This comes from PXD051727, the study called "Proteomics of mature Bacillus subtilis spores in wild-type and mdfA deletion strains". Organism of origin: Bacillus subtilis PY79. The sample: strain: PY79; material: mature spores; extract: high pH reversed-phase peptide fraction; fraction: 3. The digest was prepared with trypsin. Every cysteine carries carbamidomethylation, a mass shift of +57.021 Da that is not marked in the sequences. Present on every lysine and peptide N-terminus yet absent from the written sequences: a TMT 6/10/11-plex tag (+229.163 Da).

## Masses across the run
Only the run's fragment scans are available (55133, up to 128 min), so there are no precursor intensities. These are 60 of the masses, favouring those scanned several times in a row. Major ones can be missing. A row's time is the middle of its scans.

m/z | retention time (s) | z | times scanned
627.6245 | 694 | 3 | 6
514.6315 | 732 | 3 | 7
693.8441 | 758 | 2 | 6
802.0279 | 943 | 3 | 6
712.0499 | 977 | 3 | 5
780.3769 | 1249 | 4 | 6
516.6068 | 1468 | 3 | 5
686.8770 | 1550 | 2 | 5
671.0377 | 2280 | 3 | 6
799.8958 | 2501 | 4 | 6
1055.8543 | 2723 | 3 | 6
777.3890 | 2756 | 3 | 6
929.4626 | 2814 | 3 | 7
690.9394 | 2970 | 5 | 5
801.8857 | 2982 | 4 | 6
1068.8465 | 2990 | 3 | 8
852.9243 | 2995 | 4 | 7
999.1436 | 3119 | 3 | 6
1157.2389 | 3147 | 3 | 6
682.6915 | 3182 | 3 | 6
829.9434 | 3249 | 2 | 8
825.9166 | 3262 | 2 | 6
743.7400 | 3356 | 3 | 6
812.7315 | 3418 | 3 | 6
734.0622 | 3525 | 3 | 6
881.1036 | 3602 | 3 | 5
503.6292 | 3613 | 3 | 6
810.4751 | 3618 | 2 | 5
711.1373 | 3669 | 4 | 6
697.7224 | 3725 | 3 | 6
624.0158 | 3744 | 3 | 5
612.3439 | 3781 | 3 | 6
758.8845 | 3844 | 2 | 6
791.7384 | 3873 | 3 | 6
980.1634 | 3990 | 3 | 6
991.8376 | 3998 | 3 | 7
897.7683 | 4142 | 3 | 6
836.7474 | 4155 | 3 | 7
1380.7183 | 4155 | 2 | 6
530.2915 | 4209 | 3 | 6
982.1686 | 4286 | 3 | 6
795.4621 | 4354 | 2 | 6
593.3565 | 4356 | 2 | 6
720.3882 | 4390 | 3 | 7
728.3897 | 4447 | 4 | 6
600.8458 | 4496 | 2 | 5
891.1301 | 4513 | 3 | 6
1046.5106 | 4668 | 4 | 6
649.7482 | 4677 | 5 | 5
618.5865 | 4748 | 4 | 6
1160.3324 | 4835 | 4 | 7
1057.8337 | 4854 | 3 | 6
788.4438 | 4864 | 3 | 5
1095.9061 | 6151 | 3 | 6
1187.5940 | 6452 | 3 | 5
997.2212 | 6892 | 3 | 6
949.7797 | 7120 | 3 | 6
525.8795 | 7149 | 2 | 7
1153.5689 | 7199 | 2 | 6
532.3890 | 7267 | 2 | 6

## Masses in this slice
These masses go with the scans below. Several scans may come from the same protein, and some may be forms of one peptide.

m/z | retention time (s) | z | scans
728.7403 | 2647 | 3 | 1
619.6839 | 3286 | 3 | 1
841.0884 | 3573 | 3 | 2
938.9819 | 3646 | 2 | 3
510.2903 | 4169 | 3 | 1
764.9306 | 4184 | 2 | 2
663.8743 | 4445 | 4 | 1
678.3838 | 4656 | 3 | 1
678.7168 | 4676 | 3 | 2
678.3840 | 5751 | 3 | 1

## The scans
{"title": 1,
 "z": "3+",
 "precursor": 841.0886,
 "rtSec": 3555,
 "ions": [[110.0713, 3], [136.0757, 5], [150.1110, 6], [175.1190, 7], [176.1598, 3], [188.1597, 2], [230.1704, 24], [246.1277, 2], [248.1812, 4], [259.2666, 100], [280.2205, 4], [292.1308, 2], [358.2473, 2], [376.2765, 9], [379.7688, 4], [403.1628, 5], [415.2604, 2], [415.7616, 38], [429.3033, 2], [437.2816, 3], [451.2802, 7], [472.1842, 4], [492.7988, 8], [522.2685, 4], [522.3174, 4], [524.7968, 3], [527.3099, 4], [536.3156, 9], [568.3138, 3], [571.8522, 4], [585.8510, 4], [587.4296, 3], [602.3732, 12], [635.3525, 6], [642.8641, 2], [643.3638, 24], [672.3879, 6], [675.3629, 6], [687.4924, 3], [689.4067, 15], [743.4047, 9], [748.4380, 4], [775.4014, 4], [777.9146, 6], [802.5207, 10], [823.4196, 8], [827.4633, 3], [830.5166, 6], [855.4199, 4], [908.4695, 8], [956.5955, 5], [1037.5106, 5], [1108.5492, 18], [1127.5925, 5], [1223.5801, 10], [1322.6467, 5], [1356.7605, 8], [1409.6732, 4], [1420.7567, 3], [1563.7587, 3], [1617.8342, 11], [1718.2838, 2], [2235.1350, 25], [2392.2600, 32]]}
Possible identities:
* KQDAM[Oxidation]SVDAECILTYM[Oxidation]R 99%
Source protein: Uncharacterized protein YitL (yitL, O06747)
Ion assignments:
415.76 → b3(2+)
230.17 → tag ion
1108.55 → y9-CH4SO
802.52 → a3
1223.58 → y10-CH4SO
1356.76 → b9-CH4SO
908.47 → y7-CH4SO
451.28 → b4(2+)
175.12 → y1
635.35 → y5-CH4SO
830.52 → b3
675.36 → b8(2+)
1037.51 → y8-CH4SO
136.08 → imm. Y
1322.65 → y11-CH4SO
748.44 → y6-CH4SO
522.27 → y4-CH4SO
1409.67 → y12-CH4SO
775.40 → b10(2+)
855.42 → b11(2+)
1420.76 → b9
687.49 → a2
524.80 → b5(2+)
568.31 → b6(2+)
587.43 → b1
358.25 → b2(2+)

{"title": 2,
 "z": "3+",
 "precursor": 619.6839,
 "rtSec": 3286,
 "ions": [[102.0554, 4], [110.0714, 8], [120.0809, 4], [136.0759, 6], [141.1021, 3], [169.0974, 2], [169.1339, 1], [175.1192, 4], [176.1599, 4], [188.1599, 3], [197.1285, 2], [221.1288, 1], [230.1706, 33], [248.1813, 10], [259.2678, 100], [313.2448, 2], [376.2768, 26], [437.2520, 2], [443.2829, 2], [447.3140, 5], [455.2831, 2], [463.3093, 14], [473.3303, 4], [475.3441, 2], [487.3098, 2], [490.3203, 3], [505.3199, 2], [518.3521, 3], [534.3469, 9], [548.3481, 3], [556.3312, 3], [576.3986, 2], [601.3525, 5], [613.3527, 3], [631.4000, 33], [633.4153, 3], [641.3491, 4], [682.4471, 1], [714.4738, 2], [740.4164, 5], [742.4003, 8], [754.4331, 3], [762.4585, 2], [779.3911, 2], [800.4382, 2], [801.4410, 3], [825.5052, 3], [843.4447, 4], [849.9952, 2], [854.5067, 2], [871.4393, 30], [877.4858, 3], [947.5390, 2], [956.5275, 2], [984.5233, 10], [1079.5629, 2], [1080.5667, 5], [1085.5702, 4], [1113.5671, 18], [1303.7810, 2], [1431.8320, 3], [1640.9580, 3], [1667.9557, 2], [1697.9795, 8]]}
Possible identities:
* PQTGEEIEIPASK 99%
Source protein: DNA-binding protein HU 1 (hbs, P08821)
Ion assignments:
230.17 → tag ion
631.40 → y4
871.44 → b6
376.28 → y1
1113.57 → b8
463.31 → y2
984.52 → b7
534.35 → y3
742.40 → b5
1085.57 → a8
102.06 → imm. E
843.44 → a6
613.35 → b4
556.33 → b3
455.28 → b2
956.53 → a7

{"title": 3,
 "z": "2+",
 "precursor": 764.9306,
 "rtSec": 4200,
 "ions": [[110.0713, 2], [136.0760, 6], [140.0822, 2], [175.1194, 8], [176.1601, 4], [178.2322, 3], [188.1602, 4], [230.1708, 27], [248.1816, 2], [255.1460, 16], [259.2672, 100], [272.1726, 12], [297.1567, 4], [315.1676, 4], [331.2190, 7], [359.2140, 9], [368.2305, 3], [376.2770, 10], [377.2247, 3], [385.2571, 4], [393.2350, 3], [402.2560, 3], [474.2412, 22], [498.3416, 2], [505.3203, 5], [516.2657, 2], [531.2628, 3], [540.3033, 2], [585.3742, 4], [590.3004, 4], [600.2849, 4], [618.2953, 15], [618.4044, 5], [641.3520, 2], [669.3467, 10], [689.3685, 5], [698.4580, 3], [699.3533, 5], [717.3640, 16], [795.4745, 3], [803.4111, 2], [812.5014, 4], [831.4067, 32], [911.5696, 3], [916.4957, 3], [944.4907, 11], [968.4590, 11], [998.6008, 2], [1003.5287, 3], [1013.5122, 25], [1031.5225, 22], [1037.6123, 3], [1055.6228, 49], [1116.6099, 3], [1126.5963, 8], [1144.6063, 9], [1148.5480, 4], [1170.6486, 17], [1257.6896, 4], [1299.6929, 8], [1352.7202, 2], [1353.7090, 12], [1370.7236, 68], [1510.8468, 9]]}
Possible identities:
* EDGSVNLSLLPR 99%
Source protein: Uncharacterized protein YitL (yitL, O06747)
Ion assignments:
1055.62 → y10
831.41 → b6
230.17 → tag ion
1013.51 → b8-H2O
474.24 → b2
1031.52 → b8
1170.65 → y11
255.15 → y2-NH3
717.36 → b5
618.30 → b4
272.17 → y2
944.49 → b7
359.21 → b1
1144.61 → b9
1126.60 → b9-H2O
175.12 → y1
331.22 → a1
699.35 → b5-H2O
689.37 → a5
1257.69 → b10
600.28 → b4-H2O
315.17 → int NLS
385.26 → y3
812.50 → y7
590.30 → a4
297.16 → int NLS-H2O
585.37 → y5
1003.53 → a8
698.46 → y6
916.50 → a7
1116.61 → a9
531.26 → b3
368.23 → y3-NH3
911.57 → y8
1037.61 → y10-H2O
795.47 → y7-NH3
998.60 → y9
498.34 → y4
803.41 → a6

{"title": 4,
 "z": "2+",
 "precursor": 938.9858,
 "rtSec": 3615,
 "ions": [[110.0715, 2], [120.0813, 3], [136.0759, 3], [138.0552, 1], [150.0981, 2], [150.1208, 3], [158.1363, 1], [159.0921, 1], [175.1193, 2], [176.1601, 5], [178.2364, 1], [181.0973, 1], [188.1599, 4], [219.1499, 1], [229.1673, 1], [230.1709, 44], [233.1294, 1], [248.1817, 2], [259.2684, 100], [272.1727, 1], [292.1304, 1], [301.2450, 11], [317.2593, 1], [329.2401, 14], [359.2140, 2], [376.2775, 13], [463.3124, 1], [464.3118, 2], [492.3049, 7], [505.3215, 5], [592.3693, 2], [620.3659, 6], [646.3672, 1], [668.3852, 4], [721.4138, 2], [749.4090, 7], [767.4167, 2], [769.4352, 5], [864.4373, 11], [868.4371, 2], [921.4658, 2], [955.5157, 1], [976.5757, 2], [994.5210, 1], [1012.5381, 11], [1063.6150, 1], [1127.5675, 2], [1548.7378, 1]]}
Possible identities:
* VYQEN[Deamidated]GWTYEK with an M+1 precursor 90%
Source protein: Uncharacterized protein YitL (yitL, O06747)
Ion assignments:
230.17 → tag ion
329.24 → b1
376.28 → y1
301.25 → a1
1012.54 → y6
864.44 → b5
492.30 → b2
749.41 → b4
620.37 → b3
769.44 → y4
505.32 → y2
668.39 → y3
136.08 → imm. Y
721.41 → a4
464.31 → a2
592.37 → a3
1127.57 → y7
921.47 → b6
159.09 → imm. W
955.52 → y5
994.52 → y6-H2O

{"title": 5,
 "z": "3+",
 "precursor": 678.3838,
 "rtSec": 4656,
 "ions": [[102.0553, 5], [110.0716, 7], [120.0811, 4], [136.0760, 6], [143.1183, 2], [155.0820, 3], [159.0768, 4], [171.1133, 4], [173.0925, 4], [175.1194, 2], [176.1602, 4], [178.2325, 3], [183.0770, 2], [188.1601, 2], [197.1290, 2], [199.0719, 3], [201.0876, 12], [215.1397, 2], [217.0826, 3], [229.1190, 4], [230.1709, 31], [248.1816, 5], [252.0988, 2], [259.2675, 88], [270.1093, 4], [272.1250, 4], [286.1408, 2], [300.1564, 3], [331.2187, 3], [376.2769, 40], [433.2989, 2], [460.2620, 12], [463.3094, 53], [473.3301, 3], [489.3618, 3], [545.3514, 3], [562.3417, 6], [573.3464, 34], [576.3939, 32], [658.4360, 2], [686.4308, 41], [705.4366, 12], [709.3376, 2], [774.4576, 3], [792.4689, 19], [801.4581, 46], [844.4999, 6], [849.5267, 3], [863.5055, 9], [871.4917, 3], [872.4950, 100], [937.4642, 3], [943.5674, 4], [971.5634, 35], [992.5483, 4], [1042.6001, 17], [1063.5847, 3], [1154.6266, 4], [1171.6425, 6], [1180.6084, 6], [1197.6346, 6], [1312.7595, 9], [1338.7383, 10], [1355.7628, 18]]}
Possible identities:
* TELINAVAEASELSK 90%
Source protein: DNA-binding protein HU 1 (hbs, P08821)
Ion assignments:
463.31 → y2
686.43 → b4
376.28 → y1
573.35 → b3
576.39 → y3
230.17 → tag ion
792.47 → y5
460.26 → b2
705.44 → y4
863.51 → y6
102.06 → imm. E
992.55 → y7
272.13 → int AEA
1063.58 → y8
300.16 → int VAE
545.35 → a3
331.22 → b1
774.46 → y5-H2O
658.44 → a4

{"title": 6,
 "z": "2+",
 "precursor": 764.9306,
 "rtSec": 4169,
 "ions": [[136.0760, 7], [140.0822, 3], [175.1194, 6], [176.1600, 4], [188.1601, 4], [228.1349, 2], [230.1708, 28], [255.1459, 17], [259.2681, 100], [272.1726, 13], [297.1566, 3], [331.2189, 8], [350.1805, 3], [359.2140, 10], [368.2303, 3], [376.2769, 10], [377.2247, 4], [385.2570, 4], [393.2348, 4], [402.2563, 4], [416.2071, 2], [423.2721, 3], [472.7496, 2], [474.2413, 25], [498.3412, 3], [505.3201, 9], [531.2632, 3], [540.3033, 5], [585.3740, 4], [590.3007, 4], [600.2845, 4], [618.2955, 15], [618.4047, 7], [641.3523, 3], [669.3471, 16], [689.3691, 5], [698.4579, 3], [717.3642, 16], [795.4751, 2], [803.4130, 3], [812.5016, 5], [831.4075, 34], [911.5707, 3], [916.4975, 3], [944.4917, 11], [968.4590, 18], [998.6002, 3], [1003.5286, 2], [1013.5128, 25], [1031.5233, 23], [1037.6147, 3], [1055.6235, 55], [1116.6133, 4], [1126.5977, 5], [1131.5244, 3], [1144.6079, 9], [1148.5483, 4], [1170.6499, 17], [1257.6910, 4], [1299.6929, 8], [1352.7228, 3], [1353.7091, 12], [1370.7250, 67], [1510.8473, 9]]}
Same precursor as scan 3. The peaks in common include scan 3's y4, y5, y6, y7, y8, y9, y10 and y11.
Possible identities:
* EDGSVNLSLLPR 99%
Source protein: Uncharacterized protein YitL (yitL, O06747)
Ion assignments:
1055.62 → y10
831.41 → b6
230.17 → tag ion
1013.51 → b8-H2O
474.24 → b2
1031.52 → b8
255.15 → y2-NH3
1170.65 → y11
717.36 → b5
618.30 → b4
272.17 → y2
944.49 → b7
359.21 → b1
1144.61 → b9
331.22 → a1
175.12 → y1
1126.60 → b9-H2O
812.50 → y7
689.37 → a5
1257.69 → b10
585.37 → y5
385.26 → y3
1116.61 → a9
600.28 → b4-H2O
590.30 → a4
911.57 → y8
531.26 → b3
498.34 → y4
916.50 → a7
368.23 → y3-NH3
1037.61 → y10-H2O
698.46 → y6
998.60 → y9
803.41 → a6
1003.53 → a8
795.48 → y7-NH3
228.13 → int NL

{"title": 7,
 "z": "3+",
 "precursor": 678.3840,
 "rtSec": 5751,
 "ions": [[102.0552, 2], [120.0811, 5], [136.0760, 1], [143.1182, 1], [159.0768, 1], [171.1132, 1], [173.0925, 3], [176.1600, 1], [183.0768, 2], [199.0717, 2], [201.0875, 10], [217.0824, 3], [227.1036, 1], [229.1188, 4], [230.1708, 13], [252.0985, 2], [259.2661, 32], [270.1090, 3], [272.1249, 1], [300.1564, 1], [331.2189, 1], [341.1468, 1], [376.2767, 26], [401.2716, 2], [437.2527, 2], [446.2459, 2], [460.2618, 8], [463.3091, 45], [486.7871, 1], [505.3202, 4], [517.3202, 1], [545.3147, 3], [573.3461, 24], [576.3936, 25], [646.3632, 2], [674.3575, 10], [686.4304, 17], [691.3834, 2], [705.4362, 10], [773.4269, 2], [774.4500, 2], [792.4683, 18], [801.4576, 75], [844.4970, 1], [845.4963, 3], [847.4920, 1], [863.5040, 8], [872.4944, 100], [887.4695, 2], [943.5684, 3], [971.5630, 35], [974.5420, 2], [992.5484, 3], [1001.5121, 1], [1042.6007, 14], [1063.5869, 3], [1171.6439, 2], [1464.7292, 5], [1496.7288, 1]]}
The same precursor as scan 5, but 18 min later. Recurring here: scan 5's y1, y2, y3, y4, y5, y6, y7 and y8.
Possible identities:
* TELINAVAEASELSK 90%
Source protein: DNA-binding protein HU 1 (hbs, P08821)
Ion assignments:
463.31 → y2
376.28 → y1
576.39 → y3
573.35 → b3
792.47 → y5
686.43 → b4
230.17 → tag ion
705.44 → y4
460.26 → b2
863.50 → y6
1063.59 → y8
992.55 → y7
845.50 → y6-H2O
102.06 → imm. E
974.54 → y7-H2O
331.22 → b1
300.16 → int VAE
272.12 → int AEA

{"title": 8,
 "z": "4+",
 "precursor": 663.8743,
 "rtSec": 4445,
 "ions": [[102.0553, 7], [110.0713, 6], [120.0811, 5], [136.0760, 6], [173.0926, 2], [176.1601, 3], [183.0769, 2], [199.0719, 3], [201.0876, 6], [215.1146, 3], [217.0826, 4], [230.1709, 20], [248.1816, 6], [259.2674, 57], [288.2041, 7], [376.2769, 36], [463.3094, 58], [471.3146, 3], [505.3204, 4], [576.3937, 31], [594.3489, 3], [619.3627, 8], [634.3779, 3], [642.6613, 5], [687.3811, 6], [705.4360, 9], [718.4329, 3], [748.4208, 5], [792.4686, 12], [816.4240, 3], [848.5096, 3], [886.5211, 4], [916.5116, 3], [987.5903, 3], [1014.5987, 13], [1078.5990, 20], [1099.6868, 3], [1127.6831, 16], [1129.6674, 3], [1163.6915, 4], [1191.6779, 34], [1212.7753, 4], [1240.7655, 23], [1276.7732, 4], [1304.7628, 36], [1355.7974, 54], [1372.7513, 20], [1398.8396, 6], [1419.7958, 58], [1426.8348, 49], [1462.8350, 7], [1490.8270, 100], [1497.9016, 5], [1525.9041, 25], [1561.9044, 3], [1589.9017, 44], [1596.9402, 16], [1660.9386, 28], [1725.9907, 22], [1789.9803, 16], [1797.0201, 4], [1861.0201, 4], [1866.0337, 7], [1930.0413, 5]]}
Compared with scan 7, the neutral mass is about 619.34 Da heavier. Shared peaks include that scan's y1, y2, y3, y4 and y5.
Possible identities:
* M[Oxidation]NKTELIN[Deamidated]AVAEASELSK 98%
Source protein: DNA-binding protein HU 1 (hbs, P08821)
Ion assignments:
1490.83 → b9
1419.80 → b8
463.31 → y2
1355.80 → b8-CH4SO
1426.83 → b9-CH4SO
1589.90 → b10
376.28 → y1
1304.76 → b7
1191.68 → b6
576.39 → y3
1660.94 → b11
1525.90 → b10-CH4SO
1240.77 → b7-CH4SO
1725.99 → b12-CH4SO
1078.60 → b5
230.17 → tag ion
1127.68 → b6-CH4SO
1596.94 → b11-CH4SO
1789.98 → b12
1014.60 → b5-CH4SO
792.47 → y5
705.44 → y4
1462.84 → a9
102.06 → imm. E
201.09 → int AE
1930.04 → b14-H2O
1861.02 → b13
1276.77 → a7
1163.69 → a6
217.08 → int SE
1797.02 → b13-CH4SO
199.07 → int SE-H2O
1561.90 → a10
848.51 → b3
183.08 → int AE-H2O
173.09 → int AE-CO

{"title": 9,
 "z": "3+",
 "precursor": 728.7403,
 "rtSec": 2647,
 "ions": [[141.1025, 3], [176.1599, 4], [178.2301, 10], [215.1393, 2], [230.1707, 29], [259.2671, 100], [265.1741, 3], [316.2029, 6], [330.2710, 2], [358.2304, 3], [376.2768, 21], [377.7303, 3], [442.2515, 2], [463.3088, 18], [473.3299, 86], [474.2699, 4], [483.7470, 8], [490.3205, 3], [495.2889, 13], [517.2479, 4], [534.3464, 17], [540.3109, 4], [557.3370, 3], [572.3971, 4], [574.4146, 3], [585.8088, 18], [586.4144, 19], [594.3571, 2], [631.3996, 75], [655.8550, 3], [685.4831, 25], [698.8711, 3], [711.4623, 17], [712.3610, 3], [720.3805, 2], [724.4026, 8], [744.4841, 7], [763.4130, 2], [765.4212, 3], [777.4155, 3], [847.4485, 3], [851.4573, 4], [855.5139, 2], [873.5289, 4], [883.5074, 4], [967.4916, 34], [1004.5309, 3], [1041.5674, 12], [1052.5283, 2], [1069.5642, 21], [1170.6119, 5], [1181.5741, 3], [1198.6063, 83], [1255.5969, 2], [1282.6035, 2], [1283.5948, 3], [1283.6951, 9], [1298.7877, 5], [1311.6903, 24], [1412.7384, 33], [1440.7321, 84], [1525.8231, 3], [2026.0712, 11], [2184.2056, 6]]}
Compared with scan 2, this peptide measures about 327.17 Da heavier. Shared peaks include that scan's y1, y2, y3 and y4. Shifted by that mass: that scan's b5 to 1069.56 (b8 here), b6 to 1198.61 (b9 here), b7 to 1311.69 (b10 here), b8 to 1440.73 (b11 here).
Possible identities:
* GRNPQTGEEIEIPASK 99%
Source protein: DNA-binding protein HU 1 (hbs, P08821)
Ion assignments:
1440.73 → b11
1198.61 → b9
631.40 → y4
1412.74 → a11
230.17 → tag ion
1311.69 → b10
376.28 → y1
1069.56 → b8
463.31 → y2
534.35 → y3
1041.57 → a8
1283.70 → a10
744.48 → y5
2184.21 → prec
316.20 → y4(2+)
1170.61 → a9
540.31 → b3-NH3
873.53 → y6
1181.57 → b9-NH3
777.42 → b12(2+)
712.36 → b11-NH3(2+)
557.34 → b3
765.42 → b5-NH3
442.25 → b6(2+)
855.51 → y6-H2O
1052.53 → b8-NH3
Apparently also in the isolation window: GAHVEAGDVLGVNNEKN [z=3] - b2 358.23, y2 490.32, b3 495.29, b4 594.36, y5 847.45, b7 851.46

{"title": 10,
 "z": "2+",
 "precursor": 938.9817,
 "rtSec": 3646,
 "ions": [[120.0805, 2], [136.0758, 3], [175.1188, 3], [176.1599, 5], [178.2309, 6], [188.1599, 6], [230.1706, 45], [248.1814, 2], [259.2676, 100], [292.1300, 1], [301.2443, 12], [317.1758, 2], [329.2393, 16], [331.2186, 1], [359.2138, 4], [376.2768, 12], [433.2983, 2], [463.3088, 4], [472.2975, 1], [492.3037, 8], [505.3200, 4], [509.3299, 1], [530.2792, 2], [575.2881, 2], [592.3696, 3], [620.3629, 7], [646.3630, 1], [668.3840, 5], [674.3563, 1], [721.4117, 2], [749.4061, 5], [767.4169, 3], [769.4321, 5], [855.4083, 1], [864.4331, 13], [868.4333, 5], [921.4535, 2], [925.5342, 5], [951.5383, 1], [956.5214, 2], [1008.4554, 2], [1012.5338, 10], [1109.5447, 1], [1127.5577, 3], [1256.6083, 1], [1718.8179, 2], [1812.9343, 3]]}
Possible identities:
* VYQEN[Deamidated]GWTYEK with an M+1 precursor 90%
Source protein: Uncharacterized protein YitL (yitL, O06747)
Ion assignments:
230.17 → tag ion
329.24 → b1
864.43 → b5
301.24 → a1
376.28 → y1
1012.53 → y6
492.30 → b2
620.36 → b3
668.38 → y3
749.41 → b4
769.43 → y4
505.32 → y2
136.08 → imm. Y
1127.56 → y7
592.37 → a3
721.41 → a4
921.45 → b6
1256.61 → y8
1109.54 → y7-H2O

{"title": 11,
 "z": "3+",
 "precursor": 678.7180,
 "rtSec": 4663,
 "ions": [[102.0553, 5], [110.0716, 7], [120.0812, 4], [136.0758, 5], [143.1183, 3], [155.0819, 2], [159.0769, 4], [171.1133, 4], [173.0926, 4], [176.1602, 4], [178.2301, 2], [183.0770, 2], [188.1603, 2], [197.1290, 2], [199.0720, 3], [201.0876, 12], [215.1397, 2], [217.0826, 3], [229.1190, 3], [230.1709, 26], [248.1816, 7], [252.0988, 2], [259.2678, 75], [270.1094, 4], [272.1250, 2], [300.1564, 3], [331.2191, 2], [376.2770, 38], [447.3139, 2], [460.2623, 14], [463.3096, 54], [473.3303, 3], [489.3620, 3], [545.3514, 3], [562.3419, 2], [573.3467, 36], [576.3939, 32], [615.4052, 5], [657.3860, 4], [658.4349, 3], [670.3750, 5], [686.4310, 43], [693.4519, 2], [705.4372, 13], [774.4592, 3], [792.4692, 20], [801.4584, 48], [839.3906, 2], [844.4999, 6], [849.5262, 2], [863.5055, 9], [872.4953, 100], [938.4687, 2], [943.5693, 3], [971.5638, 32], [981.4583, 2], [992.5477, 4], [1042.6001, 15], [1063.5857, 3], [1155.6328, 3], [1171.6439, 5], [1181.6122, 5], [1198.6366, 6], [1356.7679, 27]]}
Against scan 7, this peptide measures about 1.00 Da heavier. Shared peaks include scan 7's y1, y2, y3, y4, y5, y6, y7 and y8.
Possible identities:
* TELIN[Deamidated]AVAEASELSK 99%
Source protein: DNA-binding protein HU 1 (hbs, P08821)
Ion assignments:
872.50 → b6
463.31 → y2
801.46 → b5
686.43 → b4
376.28 → y1
573.35 → b3
576.39 → y3
971.56 → b7
230.17 → tag ion
792.47 → y5
1042.60 → b8
460.26 → b2
705.44 → y4
201.09 → int AE
863.51 → y6
844.50 → a6
1171.64 → b9
102.06 → imm. E
171.11 → int AV
159.08 → int AS
173.09 → int AE-CO
992.55 → y7
658.43 → a4
943.57 → a7
300.16 → int IN[Deamidated]A
217.08 → int SE
1063.59 → y8
545.35 → a3
229.12 → int IN[Deamidated]
199.07 → int SE-H2O
143.12 → int AV-CO
774.46 → y5-H2O
272.13 → int AEA
331.22 → b1
183.08 → int AE-H2O

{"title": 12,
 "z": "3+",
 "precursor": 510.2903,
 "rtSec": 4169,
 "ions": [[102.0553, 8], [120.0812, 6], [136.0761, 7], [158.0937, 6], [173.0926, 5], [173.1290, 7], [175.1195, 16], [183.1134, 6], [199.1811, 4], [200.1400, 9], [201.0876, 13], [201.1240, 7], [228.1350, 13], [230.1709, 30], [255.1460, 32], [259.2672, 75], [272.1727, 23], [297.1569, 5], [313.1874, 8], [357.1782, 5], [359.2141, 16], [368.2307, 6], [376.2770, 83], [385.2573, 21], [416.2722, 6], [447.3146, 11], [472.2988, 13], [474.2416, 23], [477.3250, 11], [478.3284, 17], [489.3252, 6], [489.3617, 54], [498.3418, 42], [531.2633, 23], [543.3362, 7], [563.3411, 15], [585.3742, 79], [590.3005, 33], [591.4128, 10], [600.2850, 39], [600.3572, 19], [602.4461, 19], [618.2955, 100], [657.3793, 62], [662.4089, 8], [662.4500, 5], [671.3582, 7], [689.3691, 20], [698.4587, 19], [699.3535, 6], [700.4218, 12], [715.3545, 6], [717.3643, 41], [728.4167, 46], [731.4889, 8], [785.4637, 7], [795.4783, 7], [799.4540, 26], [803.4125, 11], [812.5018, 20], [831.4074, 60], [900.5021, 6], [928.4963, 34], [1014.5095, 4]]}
Same neutral mass as scan 3, at another charge. Recurring here: that scan's b6, y1, y2, y3, y4, y5, y6 and y7.
Possible identities:
* EDGSVNLSLLPR 99%
Source protein: Uncharacterized protein YitL (yitL, O06747)
Ion assignments:
618.30 → b4
585.37 → y5
831.41 → b6
498.34 → y4
717.36 → b5
600.29 → b4-H2O
590.30 → a4
255.15 → y2-NH3
230.17 → tag ion
474.24 → b2
531.26 → b3
272.17 → y2
385.26 → y3
689.37 → a5
812.50 → y7
698.46 → y6
359.21 → b1
175.12 → y1
228.14 → int NL
803.41 → a6
200.14 → int NL-CO
102.06 → imm. E
795.48 → y7-NH3
173.13 → int LS-CO
201.12 → int LS
699.35 → b5-H2O
158.09 → y1-NH3
368.23 → y3-NH3
183.11 → int LS-H2O

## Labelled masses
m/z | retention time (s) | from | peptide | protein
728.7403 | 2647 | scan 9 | GRNPQTGEEIEIPASK | hbs
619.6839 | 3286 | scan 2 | PQTGEEIEIPASK | hbs
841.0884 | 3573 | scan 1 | KQDAM[Oxidation]SVDAECILTYM[Oxidation]R | yitL
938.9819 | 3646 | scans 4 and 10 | VYQEN[Deamidated]GWTYEK with an M+1 precursor | yitL
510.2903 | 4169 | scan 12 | EDGSVNLSLLPR | yitL
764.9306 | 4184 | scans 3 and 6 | EDGSVNLSLLPR | yitL
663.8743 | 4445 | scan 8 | M[Oxidation]NKTELIN[Deamidated]AVAEASELSK | hbs
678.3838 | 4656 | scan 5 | TELINAVAEASELSK | hbs
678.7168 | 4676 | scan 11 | TELIN[Deamidated]AVAEASELSK | hbs
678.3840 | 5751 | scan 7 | TELINAVAEASELSK | hbs

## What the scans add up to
- Scans 1, 3, 4, 6, 10 and 12: 3 peptides of Uncharacterized protein YitL (yitL, O06747). These scans cover residues 218-246 and 287-297 of its 298 residues.
- Scans 2, 5, 7, 8, 9 and 11: 4 peptides of DNA-binding protein HU 1 (hbs, P08821). These scans cover residues 1-18 and 60-75 of its 92 residues.